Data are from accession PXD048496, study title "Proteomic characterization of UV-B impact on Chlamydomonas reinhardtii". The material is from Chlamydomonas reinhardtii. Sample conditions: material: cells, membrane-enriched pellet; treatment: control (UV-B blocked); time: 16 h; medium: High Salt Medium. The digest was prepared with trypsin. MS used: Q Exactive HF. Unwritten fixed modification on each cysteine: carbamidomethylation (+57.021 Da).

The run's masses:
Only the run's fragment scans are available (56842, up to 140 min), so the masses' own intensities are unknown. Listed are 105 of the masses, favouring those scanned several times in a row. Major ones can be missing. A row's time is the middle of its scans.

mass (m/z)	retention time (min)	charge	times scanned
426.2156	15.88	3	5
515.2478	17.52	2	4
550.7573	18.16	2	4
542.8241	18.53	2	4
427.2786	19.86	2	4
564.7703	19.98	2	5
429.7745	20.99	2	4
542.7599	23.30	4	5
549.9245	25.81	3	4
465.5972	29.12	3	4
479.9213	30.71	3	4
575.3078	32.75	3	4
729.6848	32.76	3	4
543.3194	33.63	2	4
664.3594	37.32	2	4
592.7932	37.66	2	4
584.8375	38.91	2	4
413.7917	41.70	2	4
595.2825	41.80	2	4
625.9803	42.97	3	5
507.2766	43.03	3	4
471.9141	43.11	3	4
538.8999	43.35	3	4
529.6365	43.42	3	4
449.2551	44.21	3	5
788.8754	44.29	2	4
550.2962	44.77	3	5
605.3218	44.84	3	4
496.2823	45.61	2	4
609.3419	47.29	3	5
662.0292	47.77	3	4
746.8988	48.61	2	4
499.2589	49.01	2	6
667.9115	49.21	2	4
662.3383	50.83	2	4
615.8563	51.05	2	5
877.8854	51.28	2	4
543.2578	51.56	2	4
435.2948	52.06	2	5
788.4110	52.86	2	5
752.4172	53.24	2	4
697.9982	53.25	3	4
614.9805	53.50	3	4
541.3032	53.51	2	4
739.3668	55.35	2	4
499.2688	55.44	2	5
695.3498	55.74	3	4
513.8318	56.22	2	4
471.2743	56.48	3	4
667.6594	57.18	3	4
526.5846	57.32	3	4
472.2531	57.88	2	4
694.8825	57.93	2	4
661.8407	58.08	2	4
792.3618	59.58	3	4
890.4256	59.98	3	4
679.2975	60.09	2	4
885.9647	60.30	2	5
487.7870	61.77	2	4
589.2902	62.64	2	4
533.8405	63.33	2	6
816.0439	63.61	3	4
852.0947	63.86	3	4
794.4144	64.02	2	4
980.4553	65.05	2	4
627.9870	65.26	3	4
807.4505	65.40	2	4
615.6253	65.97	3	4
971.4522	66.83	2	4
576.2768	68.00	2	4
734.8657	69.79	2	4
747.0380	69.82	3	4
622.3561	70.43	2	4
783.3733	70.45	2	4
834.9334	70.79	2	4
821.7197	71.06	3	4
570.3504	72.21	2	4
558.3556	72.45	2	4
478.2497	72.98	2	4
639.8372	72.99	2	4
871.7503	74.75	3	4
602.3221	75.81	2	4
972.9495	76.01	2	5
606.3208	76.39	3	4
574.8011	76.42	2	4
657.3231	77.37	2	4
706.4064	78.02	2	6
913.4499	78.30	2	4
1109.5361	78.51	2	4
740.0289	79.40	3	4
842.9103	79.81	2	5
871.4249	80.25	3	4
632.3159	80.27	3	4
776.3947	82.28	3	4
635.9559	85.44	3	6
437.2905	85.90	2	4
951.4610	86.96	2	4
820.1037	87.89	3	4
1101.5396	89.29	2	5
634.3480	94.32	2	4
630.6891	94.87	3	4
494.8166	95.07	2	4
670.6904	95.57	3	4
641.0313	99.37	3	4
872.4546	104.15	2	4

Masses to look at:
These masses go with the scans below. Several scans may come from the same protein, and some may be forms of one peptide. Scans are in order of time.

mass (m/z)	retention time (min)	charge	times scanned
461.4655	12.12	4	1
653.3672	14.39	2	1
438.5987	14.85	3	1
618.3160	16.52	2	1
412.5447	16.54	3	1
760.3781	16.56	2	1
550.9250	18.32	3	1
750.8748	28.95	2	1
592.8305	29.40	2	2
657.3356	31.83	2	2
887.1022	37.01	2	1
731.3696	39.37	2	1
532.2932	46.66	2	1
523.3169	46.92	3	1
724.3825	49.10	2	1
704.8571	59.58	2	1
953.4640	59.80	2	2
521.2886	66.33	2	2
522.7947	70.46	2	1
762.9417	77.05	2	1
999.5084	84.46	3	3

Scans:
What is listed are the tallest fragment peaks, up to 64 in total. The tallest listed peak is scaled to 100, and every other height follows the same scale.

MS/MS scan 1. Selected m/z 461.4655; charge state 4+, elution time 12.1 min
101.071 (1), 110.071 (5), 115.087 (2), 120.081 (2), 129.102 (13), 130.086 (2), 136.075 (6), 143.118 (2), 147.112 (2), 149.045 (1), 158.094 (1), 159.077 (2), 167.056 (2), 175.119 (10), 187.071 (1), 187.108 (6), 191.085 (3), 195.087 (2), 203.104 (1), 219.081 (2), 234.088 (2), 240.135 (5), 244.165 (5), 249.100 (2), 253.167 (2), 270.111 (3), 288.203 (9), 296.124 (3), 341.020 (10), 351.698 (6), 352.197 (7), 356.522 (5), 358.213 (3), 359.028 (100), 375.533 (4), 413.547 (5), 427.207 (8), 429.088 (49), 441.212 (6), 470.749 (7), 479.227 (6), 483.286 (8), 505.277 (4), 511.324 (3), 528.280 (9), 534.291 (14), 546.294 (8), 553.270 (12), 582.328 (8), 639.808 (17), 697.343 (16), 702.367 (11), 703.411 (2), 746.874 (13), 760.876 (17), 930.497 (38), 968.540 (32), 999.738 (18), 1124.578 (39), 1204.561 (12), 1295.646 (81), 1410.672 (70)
Fragment ions:
175.119: y1
288.203: y2
546.294: y4
351.698: y5 2+
930.497: y7
356.522: y8 3+
1124.578: y9
375.533: y9 3+
413.547: y10 3+
1295.646: y11
1410.672: y12
219.081: b2
158.094: y1-NH3
528.280: y4-H2O
639.808: y11-NH3 2+
270.111: b3-CH4SO
191.085: a2
159.077: int(AD-CO)
187.071: int(AD)
195.087: int(GH)
110.071: immonium H
Assignment: M[+15.9949]ADVDGNGHIDREELR - very strong
From: Calmodulin (CHLRE_03g202950v5, A0A2K3DZB3)

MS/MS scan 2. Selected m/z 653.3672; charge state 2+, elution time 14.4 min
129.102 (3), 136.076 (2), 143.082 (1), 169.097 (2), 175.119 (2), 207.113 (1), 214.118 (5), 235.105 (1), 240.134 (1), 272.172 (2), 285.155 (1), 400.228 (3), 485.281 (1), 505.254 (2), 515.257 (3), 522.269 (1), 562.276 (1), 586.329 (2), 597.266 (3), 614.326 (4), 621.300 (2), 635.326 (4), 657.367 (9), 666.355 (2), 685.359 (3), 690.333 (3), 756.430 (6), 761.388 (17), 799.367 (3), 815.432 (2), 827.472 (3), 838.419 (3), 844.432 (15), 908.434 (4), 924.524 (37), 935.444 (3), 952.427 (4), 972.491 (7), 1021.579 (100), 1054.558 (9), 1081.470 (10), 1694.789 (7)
Fragment ions:
175.119: y1
272.172: y2
485.281: y5
586.329: y6
657.367: y7
756.430: y8
827.472: y9
924.524: y10
1021.579: y11
143.082: b2
214.118: b3
285.155: b4
169.097: int(AP)
240.134: int(AAP)
Assignment: AAAAPPAVATAAAPR - very strong
From: MIP18 family-like domain-containing protein (CHLRE_01g045902v5, A0A2K3E7Q4)

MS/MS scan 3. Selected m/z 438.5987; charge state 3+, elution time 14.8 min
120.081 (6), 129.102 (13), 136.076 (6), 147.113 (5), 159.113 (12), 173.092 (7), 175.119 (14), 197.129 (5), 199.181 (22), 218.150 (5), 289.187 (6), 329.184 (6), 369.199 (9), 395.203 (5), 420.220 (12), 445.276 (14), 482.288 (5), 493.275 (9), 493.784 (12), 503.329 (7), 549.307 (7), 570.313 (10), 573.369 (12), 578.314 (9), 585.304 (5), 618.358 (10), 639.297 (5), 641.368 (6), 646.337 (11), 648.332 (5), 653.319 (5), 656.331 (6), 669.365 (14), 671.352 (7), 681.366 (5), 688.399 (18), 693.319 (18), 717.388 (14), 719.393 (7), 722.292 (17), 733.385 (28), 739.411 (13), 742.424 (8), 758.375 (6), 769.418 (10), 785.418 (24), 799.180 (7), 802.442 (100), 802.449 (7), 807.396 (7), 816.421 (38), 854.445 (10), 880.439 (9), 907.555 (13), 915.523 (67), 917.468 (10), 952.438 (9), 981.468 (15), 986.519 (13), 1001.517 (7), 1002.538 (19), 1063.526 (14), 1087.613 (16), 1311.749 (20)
Fragment ions:
147.113: y1
218.150: y2
445.276: y4
573.369: y5
688.399: y6
802.442: y7
915.523: y8
493.784: y9 2+
1087.613: y10
129.102: y1-H2O
329.184: y3-NH3
785.418: y7-NH3
199.181: a2
Assignment: LLTAINDKVQAK - very strong
From: shikimate kinase (CHLRE_10g436350v5, A0A2K3DA77)

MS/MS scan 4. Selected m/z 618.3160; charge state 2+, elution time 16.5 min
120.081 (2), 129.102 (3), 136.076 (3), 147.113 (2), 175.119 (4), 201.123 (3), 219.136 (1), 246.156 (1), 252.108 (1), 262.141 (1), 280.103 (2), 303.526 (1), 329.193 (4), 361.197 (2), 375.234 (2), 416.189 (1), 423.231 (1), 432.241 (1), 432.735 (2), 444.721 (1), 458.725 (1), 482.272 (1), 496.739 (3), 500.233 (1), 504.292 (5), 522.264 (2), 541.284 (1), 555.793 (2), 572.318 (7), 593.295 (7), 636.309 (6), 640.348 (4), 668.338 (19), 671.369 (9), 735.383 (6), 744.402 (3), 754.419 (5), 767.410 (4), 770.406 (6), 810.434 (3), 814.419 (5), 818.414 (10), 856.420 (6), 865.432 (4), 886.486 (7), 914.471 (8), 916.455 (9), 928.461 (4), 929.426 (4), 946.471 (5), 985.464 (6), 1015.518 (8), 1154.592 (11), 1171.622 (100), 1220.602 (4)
Fragment ions:
175.119: y1
482.272: b4
668.338: b6
767.410: b7
914.471: b8
504.292: y4-CH4SO
916.455: y8-CH4SO
1015.518: y9-CH4SO
120.081: immonium F
Assignment: RVPEADVFM[+15.9949]R - strong
From: Uncharacterized protein (CHLRE_06g295450v5, A8IPI7)

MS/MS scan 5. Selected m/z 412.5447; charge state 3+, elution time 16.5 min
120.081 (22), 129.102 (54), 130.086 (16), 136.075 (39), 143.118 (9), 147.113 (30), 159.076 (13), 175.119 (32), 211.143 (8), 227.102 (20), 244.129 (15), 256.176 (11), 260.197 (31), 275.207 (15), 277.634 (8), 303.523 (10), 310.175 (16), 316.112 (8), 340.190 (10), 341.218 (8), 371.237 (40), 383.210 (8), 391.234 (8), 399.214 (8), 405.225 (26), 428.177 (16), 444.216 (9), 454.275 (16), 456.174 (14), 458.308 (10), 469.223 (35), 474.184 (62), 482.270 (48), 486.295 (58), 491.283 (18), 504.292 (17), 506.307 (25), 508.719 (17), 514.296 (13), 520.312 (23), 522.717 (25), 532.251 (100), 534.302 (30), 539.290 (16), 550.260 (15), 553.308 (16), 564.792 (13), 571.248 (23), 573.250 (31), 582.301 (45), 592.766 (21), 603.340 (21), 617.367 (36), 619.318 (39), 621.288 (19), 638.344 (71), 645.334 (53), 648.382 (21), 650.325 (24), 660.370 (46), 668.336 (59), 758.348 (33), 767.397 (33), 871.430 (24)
The same neutral mass as scan 4, in a different charge state and at about the same time. Recurring here: scan 4's b4, b6, b7 and y1.
Fragment ions:
175.119: y1
469.223: y3
256.176: b2
482.270: b4
553.308: b5
668.336: b6
767.397: b7
405.225: y3-CH4SO
504.292: y4-CH4SO
619.318: y5-CH4SO
120.081: b2-NH3 2+
650.325: b6-H2O
454.275: a4
Assignment: RVPEADVFM[+15.9949]R - very strong
From: Uncharacterized protein (CHLRE_06g295450v5, A8IPI7)

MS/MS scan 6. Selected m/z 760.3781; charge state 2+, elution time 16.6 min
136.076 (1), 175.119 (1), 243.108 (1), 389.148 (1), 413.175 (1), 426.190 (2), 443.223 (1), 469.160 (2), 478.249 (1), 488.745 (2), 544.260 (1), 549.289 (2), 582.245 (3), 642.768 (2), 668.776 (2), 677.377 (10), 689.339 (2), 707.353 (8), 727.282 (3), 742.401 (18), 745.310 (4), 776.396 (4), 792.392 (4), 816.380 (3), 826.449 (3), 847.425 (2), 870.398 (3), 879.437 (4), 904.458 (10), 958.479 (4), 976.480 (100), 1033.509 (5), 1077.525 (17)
Fragment ions:
175.119: y1
677.377: y6
792.392: y7
879.437: y8
976.480: y9
488.745: y9 2+
1077.525: y10
443.223: b4
958.479: y9-H2O
426.190: b4-NH3
243.108: int(NQ)
Assignment: LSNQTPSDFQAGVR - strong
From: SAM-dependent MTase RsmB/NOP-type domain-containing protein (CHLRE_50g761447v5, A0A2K3CMR1)

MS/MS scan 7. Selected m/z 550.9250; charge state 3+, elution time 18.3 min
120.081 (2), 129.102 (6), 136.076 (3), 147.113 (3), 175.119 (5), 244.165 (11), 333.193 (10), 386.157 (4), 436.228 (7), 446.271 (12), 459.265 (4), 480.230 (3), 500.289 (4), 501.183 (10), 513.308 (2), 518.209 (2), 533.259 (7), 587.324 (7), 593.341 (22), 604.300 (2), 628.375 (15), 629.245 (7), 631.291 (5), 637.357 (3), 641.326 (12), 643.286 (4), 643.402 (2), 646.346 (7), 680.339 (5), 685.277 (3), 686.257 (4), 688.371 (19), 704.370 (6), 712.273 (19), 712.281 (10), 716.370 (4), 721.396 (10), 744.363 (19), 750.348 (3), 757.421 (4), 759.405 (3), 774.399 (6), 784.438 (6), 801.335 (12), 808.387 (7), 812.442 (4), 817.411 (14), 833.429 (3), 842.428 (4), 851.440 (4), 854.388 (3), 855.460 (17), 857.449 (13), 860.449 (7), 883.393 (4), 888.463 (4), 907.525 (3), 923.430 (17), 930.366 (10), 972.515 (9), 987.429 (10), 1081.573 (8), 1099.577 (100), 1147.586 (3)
Fragment ions:
175.119: y1
333.193: y3
446.271: y4
593.341: y5
721.396: y6
386.157: b3
501.183: b4
629.245: b5
801.335: b7
930.366: b8
704.370: y6-NH3
833.429: y7-NH3
712.281: b6-H2O
518.209: int(HHDQ)
120.081: immonium F
Assignment: [-17.0265]-QHHDQTAEQFITGR - very strong
From: Uncharacterized protein (CHLRE_17g721450v5, A0A2K3CQA5)

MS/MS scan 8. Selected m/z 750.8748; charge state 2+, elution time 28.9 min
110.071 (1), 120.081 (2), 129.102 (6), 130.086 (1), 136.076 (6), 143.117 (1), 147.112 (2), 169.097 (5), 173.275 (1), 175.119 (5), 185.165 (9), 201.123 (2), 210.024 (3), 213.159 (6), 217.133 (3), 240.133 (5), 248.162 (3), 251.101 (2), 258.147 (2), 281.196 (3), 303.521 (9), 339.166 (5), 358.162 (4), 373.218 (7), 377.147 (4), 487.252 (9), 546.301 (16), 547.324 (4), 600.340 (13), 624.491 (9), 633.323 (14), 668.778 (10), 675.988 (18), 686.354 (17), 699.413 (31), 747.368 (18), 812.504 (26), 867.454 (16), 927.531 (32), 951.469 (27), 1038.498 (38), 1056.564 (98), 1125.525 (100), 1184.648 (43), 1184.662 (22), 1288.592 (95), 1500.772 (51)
Fragment ions:
175.119: y1
546.301: y6
633.323: y7
747.368: y8
951.469: y10
1038.498: y11
1125.525: y12
1288.592: y13
213.159: b2
185.165: a2
201.123: int(SL)
240.133: int(GSL-H2O)
251.101: int(YS)
258.147: int(GSL)
120.081: immonium F
136.076: immonium Y
Assignment: LVYSSGFNSGSLGGR - very strong
From: Plastid lipid-associated protein/fibrillin conserved domain-containing protein (CHLRE_02g143667v5, A0A2K3E4L0)

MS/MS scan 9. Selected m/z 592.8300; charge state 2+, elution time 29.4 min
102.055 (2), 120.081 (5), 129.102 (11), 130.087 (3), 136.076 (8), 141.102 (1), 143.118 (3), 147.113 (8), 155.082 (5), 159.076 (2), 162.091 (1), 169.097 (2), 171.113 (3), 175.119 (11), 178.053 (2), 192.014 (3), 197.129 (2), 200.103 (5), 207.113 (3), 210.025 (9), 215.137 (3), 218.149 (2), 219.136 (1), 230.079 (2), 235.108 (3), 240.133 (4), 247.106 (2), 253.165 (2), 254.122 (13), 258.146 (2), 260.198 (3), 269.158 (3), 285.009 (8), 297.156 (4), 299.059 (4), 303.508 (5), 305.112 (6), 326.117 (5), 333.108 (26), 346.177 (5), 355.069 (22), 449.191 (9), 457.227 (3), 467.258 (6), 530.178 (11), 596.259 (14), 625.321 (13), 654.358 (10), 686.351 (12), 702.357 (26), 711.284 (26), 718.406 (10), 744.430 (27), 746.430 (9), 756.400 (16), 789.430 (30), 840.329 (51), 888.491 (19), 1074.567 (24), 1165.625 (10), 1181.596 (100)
Fragment ions:
147.113: y1
718.406: y6
789.430: y7
888.491: y8
155.082: b2
297.156: b4
467.258: b6
129.102: y1-H2O
130.087: y1-NH3
269.158: a4
102.055: immonium E
Assignment: GPAAVAEELTVK - strong
From: CYTH domain-containing protein (CHLRE_13g590300v5, A0A2K3D121)

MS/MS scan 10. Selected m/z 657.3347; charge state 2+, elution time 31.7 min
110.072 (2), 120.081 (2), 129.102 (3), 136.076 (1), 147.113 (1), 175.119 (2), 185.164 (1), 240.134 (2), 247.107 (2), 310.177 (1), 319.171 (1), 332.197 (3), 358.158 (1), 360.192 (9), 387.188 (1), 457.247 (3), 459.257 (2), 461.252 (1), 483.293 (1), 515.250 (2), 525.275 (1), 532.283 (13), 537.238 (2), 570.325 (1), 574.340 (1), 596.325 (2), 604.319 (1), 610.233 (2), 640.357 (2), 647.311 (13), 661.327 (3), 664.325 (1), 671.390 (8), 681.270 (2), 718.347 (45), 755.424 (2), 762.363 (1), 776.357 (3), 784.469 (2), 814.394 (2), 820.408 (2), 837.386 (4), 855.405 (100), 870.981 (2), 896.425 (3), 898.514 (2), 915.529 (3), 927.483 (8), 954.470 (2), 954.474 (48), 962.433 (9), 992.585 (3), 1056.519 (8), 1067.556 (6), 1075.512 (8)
Fragment ions:
147.113: y1
310.177: y2
457.247: y3
570.325: y4
814.394: y6
927.483: y7
1056.519: y8
387.188: b3
129.102: y1-H2O
240.134: b2-H2O
120.081: immonium F
136.076: immonium Y
Assignment: EKELDEIFYK - strong
From: RRM domain-containing protein (CHLRE_06g278239v5, A8J8W6)

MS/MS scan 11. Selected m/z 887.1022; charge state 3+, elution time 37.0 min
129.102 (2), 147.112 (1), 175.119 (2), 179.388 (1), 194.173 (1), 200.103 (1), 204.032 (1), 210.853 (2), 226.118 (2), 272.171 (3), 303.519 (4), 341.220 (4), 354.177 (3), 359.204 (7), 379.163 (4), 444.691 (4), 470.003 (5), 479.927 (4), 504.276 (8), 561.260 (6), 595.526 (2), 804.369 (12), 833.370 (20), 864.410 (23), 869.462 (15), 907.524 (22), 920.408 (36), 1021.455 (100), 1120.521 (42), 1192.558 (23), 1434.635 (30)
Fragment ions:
175.119: y1
272.171: y2
359.204: y3
561.260: y5
833.370: y8
920.408: y9
1021.455: y10
1120.521: y11
1434.635: y14
341.220: b3
504.276: b4
226.118: int(PQ)
354.177: int(PQQ)
379.163: int(NYT)
Assignment: LINYTPQQGPINEAVTSSNASDSPR - strong
From: Uncharacterized protein (CHLRE_17g721450v5, A0A2K3CQA5)

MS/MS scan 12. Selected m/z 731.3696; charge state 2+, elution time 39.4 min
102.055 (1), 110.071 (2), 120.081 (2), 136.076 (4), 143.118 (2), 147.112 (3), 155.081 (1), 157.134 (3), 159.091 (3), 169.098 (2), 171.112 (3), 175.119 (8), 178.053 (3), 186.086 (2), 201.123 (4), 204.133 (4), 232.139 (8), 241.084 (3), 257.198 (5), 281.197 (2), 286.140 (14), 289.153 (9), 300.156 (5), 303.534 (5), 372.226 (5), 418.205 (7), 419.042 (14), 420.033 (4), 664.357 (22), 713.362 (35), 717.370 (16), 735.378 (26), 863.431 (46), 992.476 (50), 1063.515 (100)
Fragment ions:
175.119: y1
232.139: y2
418.205: y4
735.378: y7
863.431: y8
992.476: y9
1063.515: y10
171.112: b2
286.140: b3
717.370: y7-H2O
143.118: a2
300.156: int(DLA)
102.055: immonium E
120.081: immonium F
Assignment: AVDLAEQAFVADGR - very strong
From: anthranilate synthase (CHLRE_06g306601v5, A0A2K3DRC8)

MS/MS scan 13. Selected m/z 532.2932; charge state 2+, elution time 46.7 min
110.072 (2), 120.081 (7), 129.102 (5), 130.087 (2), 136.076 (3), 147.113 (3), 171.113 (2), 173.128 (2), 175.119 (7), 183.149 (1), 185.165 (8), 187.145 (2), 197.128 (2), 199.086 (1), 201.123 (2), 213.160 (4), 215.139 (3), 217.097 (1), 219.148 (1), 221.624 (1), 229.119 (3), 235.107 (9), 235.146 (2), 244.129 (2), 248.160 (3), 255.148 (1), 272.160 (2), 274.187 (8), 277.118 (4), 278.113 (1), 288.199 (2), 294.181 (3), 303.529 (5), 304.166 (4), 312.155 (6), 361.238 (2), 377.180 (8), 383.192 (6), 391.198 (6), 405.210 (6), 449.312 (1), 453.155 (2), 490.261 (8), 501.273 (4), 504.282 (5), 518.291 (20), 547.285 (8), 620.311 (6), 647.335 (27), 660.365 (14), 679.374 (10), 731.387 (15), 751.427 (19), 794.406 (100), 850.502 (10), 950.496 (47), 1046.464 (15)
Fragment ions:
175.119: y1
304.166: y2
405.210: y3
518.291: y4
647.335: y5
794.406: y6
950.496: y8
171.113: b2
501.273: y4-NH3
187.145: int(LT-CO)
197.128: int(LT-H2O)
215.139: int(LT)
277.118: int(FE)
120.081: immonium F
Assignment: LGVFELTER - very strong
From: SAM-dependent MTase RsmB/NOP-type domain-containing protein (CHLRE_50g761447v5, A0A2K3CMR1)

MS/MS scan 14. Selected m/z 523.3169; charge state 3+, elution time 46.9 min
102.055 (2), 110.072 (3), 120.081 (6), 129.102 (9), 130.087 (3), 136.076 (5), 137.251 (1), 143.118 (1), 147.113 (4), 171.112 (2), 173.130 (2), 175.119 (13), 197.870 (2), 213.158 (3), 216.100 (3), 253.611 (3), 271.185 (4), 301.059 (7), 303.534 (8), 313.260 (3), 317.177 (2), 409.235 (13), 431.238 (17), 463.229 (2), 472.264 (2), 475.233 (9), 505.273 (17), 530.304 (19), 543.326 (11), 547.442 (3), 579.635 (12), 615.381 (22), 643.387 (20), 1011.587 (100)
Fragment ions:
175.119: y1
431.238: y4
530.304: y5
643.387: y6
1011.587: y10
143.118: int(AV-CO)
171.112: int(AV)
213.158: int(VL)
Assignment: LALMKPTAVLVNAAR - strong
From: Uncharacterized protein (CHLRE_06g295450v5, A8IPI7)

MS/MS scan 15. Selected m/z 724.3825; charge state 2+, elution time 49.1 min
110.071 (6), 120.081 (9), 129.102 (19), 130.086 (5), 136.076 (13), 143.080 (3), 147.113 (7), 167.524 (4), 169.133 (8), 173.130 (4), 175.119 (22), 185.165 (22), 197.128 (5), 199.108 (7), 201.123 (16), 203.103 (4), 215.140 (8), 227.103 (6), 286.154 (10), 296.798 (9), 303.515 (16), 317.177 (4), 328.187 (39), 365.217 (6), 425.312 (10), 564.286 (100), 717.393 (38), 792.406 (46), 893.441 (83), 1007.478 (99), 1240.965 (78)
Fragment ions:
175.119: y1
564.286: y5
792.406: y7
893.441: y8
1007.478: y9
328.187: b3
185.165: a2
197.128: int(TI-H2O)
215.140: int(TI)
120.081: immonium F
Assignment: LVDINTIDGFQGR - very strong
From: Uncharacterized protein (CHLRE_06g263800v5, A0A2K3DMX2)

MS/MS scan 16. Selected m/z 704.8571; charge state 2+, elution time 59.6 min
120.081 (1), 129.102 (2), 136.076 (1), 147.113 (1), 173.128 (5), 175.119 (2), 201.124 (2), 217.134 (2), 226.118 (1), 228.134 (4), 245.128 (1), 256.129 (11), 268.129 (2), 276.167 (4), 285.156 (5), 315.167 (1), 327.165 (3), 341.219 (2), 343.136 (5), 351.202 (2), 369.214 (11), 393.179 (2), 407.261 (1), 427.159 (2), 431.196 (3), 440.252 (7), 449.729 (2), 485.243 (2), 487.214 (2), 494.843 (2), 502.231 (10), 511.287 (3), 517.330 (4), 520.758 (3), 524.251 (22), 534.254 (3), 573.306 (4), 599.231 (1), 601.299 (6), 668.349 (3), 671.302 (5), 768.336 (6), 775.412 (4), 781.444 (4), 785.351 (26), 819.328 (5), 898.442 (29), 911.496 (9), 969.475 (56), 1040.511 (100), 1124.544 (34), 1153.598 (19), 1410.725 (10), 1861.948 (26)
Fragment ions:
147.113: y1
898.442: y8
315.167: b3
511.287: b5
775.412: b7
129.102: y1-H2O
136.076: immonium Y
Assignment: KGEPVYTQTGSNK - strong
From: Calmodulin (CHLRE_03g202950v5, A0A2K3DZB3)

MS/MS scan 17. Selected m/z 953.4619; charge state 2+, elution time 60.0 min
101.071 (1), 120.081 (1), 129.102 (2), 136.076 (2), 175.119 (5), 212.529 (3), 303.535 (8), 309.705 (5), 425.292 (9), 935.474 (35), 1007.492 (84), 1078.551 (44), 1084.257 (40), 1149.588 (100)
Fragment ions:
175.119: y1
1007.492: y8
1078.551: y9
1149.588: y10
101.071: a2
136.076: immonium Y
Assignment: AGVDDGGALAAPDYLALCR selected as M+1 - weak
From: Uncharacterized protein (CHLRE_07g315550v5, A0A2K3DIN9), if the peptide is right

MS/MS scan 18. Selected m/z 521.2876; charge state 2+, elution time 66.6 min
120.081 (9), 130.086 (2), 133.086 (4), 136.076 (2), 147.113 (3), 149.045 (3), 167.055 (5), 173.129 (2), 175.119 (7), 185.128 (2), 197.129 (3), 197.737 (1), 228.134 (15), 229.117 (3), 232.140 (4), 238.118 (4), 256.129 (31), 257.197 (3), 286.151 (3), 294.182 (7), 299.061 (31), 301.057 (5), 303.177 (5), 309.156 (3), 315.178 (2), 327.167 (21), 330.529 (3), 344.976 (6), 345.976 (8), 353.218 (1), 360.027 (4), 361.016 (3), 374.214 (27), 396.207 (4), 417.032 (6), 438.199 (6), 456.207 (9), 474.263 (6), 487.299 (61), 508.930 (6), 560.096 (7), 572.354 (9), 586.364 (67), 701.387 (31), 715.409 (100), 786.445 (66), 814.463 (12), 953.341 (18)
Fragment ions:
175.119: y1
232.140: y2
303.177: y3
374.214: y4
487.299: y5
586.364: y6
715.409: y7
786.445: y8
256.129: b2
327.167: b3
456.207: b4
286.151: y3-NH3
238.118: b2-H2O
309.156: b3-H2O
438.199: b4-H2O
228.134: a2
185.128: int(LA)
229.117: int(EV)
Assignment: [+27.9949]-NLAEVIAAGR - strong
From: Uncharacterized protein (CHLRE_02g143050v5, A8J0R4)

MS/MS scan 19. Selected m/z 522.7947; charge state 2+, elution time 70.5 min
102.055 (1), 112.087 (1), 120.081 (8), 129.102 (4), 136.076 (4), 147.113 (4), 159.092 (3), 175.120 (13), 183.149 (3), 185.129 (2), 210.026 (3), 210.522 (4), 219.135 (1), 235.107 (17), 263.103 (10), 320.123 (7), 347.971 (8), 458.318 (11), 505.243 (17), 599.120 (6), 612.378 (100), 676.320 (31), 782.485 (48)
Fragment ions:
175.120: y1
612.378: y5
782.485: y7
263.103: b2
320.123: b3
235.107: a2
112.087: immonium R-NH3
120.081: immonium F
Assignment: DFGLPNLIR - moderate
From: MIP18 family-like domain-containing protein (CHLRE_01g045902v5, A0A2K3E7Q4), if the peptide is right

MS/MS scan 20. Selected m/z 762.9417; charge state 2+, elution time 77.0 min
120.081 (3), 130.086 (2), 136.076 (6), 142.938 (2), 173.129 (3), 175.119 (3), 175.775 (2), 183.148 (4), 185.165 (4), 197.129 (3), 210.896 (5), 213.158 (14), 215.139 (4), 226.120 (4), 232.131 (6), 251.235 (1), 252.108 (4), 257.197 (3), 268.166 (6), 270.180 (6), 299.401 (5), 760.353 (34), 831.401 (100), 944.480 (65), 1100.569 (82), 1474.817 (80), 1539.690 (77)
Fragment ions:
175.119: y1
760.353: y8
831.401: y9
944.480: y10
1100.569: y12
213.158: b2
185.165: a2
270.180: int(VLG)
Assignment: VLVLGVLAGEAEAAGR - strong
From: EF-hand domain-containing protein (CHLRE_04g217949v5, A0A2K3DTI7)

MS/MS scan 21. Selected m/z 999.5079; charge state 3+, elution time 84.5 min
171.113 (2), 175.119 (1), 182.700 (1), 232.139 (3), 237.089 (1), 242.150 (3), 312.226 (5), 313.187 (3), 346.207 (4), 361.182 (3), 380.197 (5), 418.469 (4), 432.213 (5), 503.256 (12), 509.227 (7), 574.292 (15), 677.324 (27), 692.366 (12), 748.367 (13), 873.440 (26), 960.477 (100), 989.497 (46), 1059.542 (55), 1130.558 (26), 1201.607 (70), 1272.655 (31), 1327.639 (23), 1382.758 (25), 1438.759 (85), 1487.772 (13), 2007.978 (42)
Fragment ions:
175.119: y1
232.139: y2
361.182: y3
432.213: y4
503.256: y5
574.292: y6
873.440: y9
960.477: y10
1059.542: y11
1130.558: y12
1201.607: y13
1272.655: y14
2007.978: y23
171.113: b2
242.150: b3
313.187: b4
692.366: b8
989.497: b11
1327.639: b15
Assignment: AVAAPPGQEPAPPGSGPAATAAAVSEAVAAAEGR - very strong
From: Aminoacyl-transfer RNA synthetases class-II family profile domain-containing protein (CHLRE_02g142352v5, A0A2K3E417)

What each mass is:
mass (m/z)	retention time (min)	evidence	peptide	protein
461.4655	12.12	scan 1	M[+15.9949]ADVDGNGHIDREELR	Calmodulin (A0A2K3DZB3)
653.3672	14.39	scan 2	AAAAPPAVATAAAPR	MIP18 family-like domain-containing protein (A0A2K3E7Q4)
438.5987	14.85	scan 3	LLTAINDKVQAK	shikimate kinase (A0A2K3DA77)
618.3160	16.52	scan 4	RVPEADVFM[+15.9949]R	Uncharacterized protein (A8IPI7)
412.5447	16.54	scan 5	RVPEADVFM[+15.9949]R	Uncharacterized protein (A8IPI7)
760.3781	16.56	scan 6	LSNQTPSDFQAGVR	SAM-dependent MTase RsmB/NOP-type domain-containing protein (A0A2K3CMR1)
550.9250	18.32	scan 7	[-17.0265]-QHHDQTAEQFITGR	Uncharacterized protein (A0A2K3CQA5)
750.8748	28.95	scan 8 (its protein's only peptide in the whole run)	LVYSSGFNSGSLGGR	Plastid lipid-associated protein/fibrillin conserved domain-containing protein (A0A2K3E4L0) (rests on one peptide)
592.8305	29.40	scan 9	GPAAVAEELTVK	CYTH domain-containing protein (A0A2K3D121)
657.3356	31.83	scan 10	EKELDEIFYK	RRM domain-containing protein (A8J8W6)
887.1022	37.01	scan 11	LINYTPQQGPINEAVTSSNASDSPR	Uncharacterized protein (A0A2K3CQA5)
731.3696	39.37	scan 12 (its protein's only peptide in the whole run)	AVDLAEQAFVADGR	anthranilate synthase (A0A2K3DRC8) (rests on one peptide)
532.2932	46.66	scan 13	LGVFELTER	SAM-dependent MTase RsmB/NOP-type domain-containing protein (A0A2K3CMR1)
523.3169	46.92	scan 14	LALMKPTAVLVNAAR	Uncharacterized protein (A8IPI7)
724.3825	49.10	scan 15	LVDINTIDGFQGR	Uncharacterized protein (A0A2K3DMX2)
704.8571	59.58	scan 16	KGEPVYTQTGSNK	Calmodulin (A0A2K3DZB3)
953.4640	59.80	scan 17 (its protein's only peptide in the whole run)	AGVDDGGALAAPDYLALCR selected as M+1 (uncertain)	Uncharacterized protein (A0A2K3DIN9), if the peptide is right (rests on one peptide)
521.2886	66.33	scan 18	[+27.9949]-NLAEVIAAGR	Uncharacterized protein (A8J0R4)
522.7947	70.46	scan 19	DFGLPNLIR (uncertain)	MIP18 family-like domain-containing protein (A0A2K3E7Q4), if the peptide is right
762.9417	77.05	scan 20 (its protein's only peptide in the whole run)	VLVLGVLAGEAEAAGR	EF-hand domain-containing protein (A0A2K3DTI7) (rests on one peptide)
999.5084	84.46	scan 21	AVAAPPGQEPAPPGSGPAATAAAVSEAVAAAEGR	Aminoacyl-transfer RNA synthetases class-II family profile domain-containing protein (A0A2K3E417)

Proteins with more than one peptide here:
- Scans 1 and 16: 2 peptides of Calmodulin (CHLRE_03g202950v5, A0A2K3DZB3). These scans cover residues 60-75 and 316-328 of its 357 residues.
- Scans 4, 5 and 14: 2 peptides of Uncharacterized protein (CHLRE_06g295450v5, A8IPI7). These scans cover residues 169-178 and 291-305 of its 418 residues.
- Scans 6 and 13: 2 peptides of SAM-dependent MTase RsmB/NOP-type domain-containing protein (CHLRE_50g761447v5, A0A2K3CMR1). These scans cover residues 252-265 and 270-278 of its 729 residues.
- Scans 7 and 11: 2 peptides of Uncharacterized protein (CHLRE_17g721450v5, A0A2K3CQA5). These scans cover residues 6-19 and 518-542 of its 578 residues.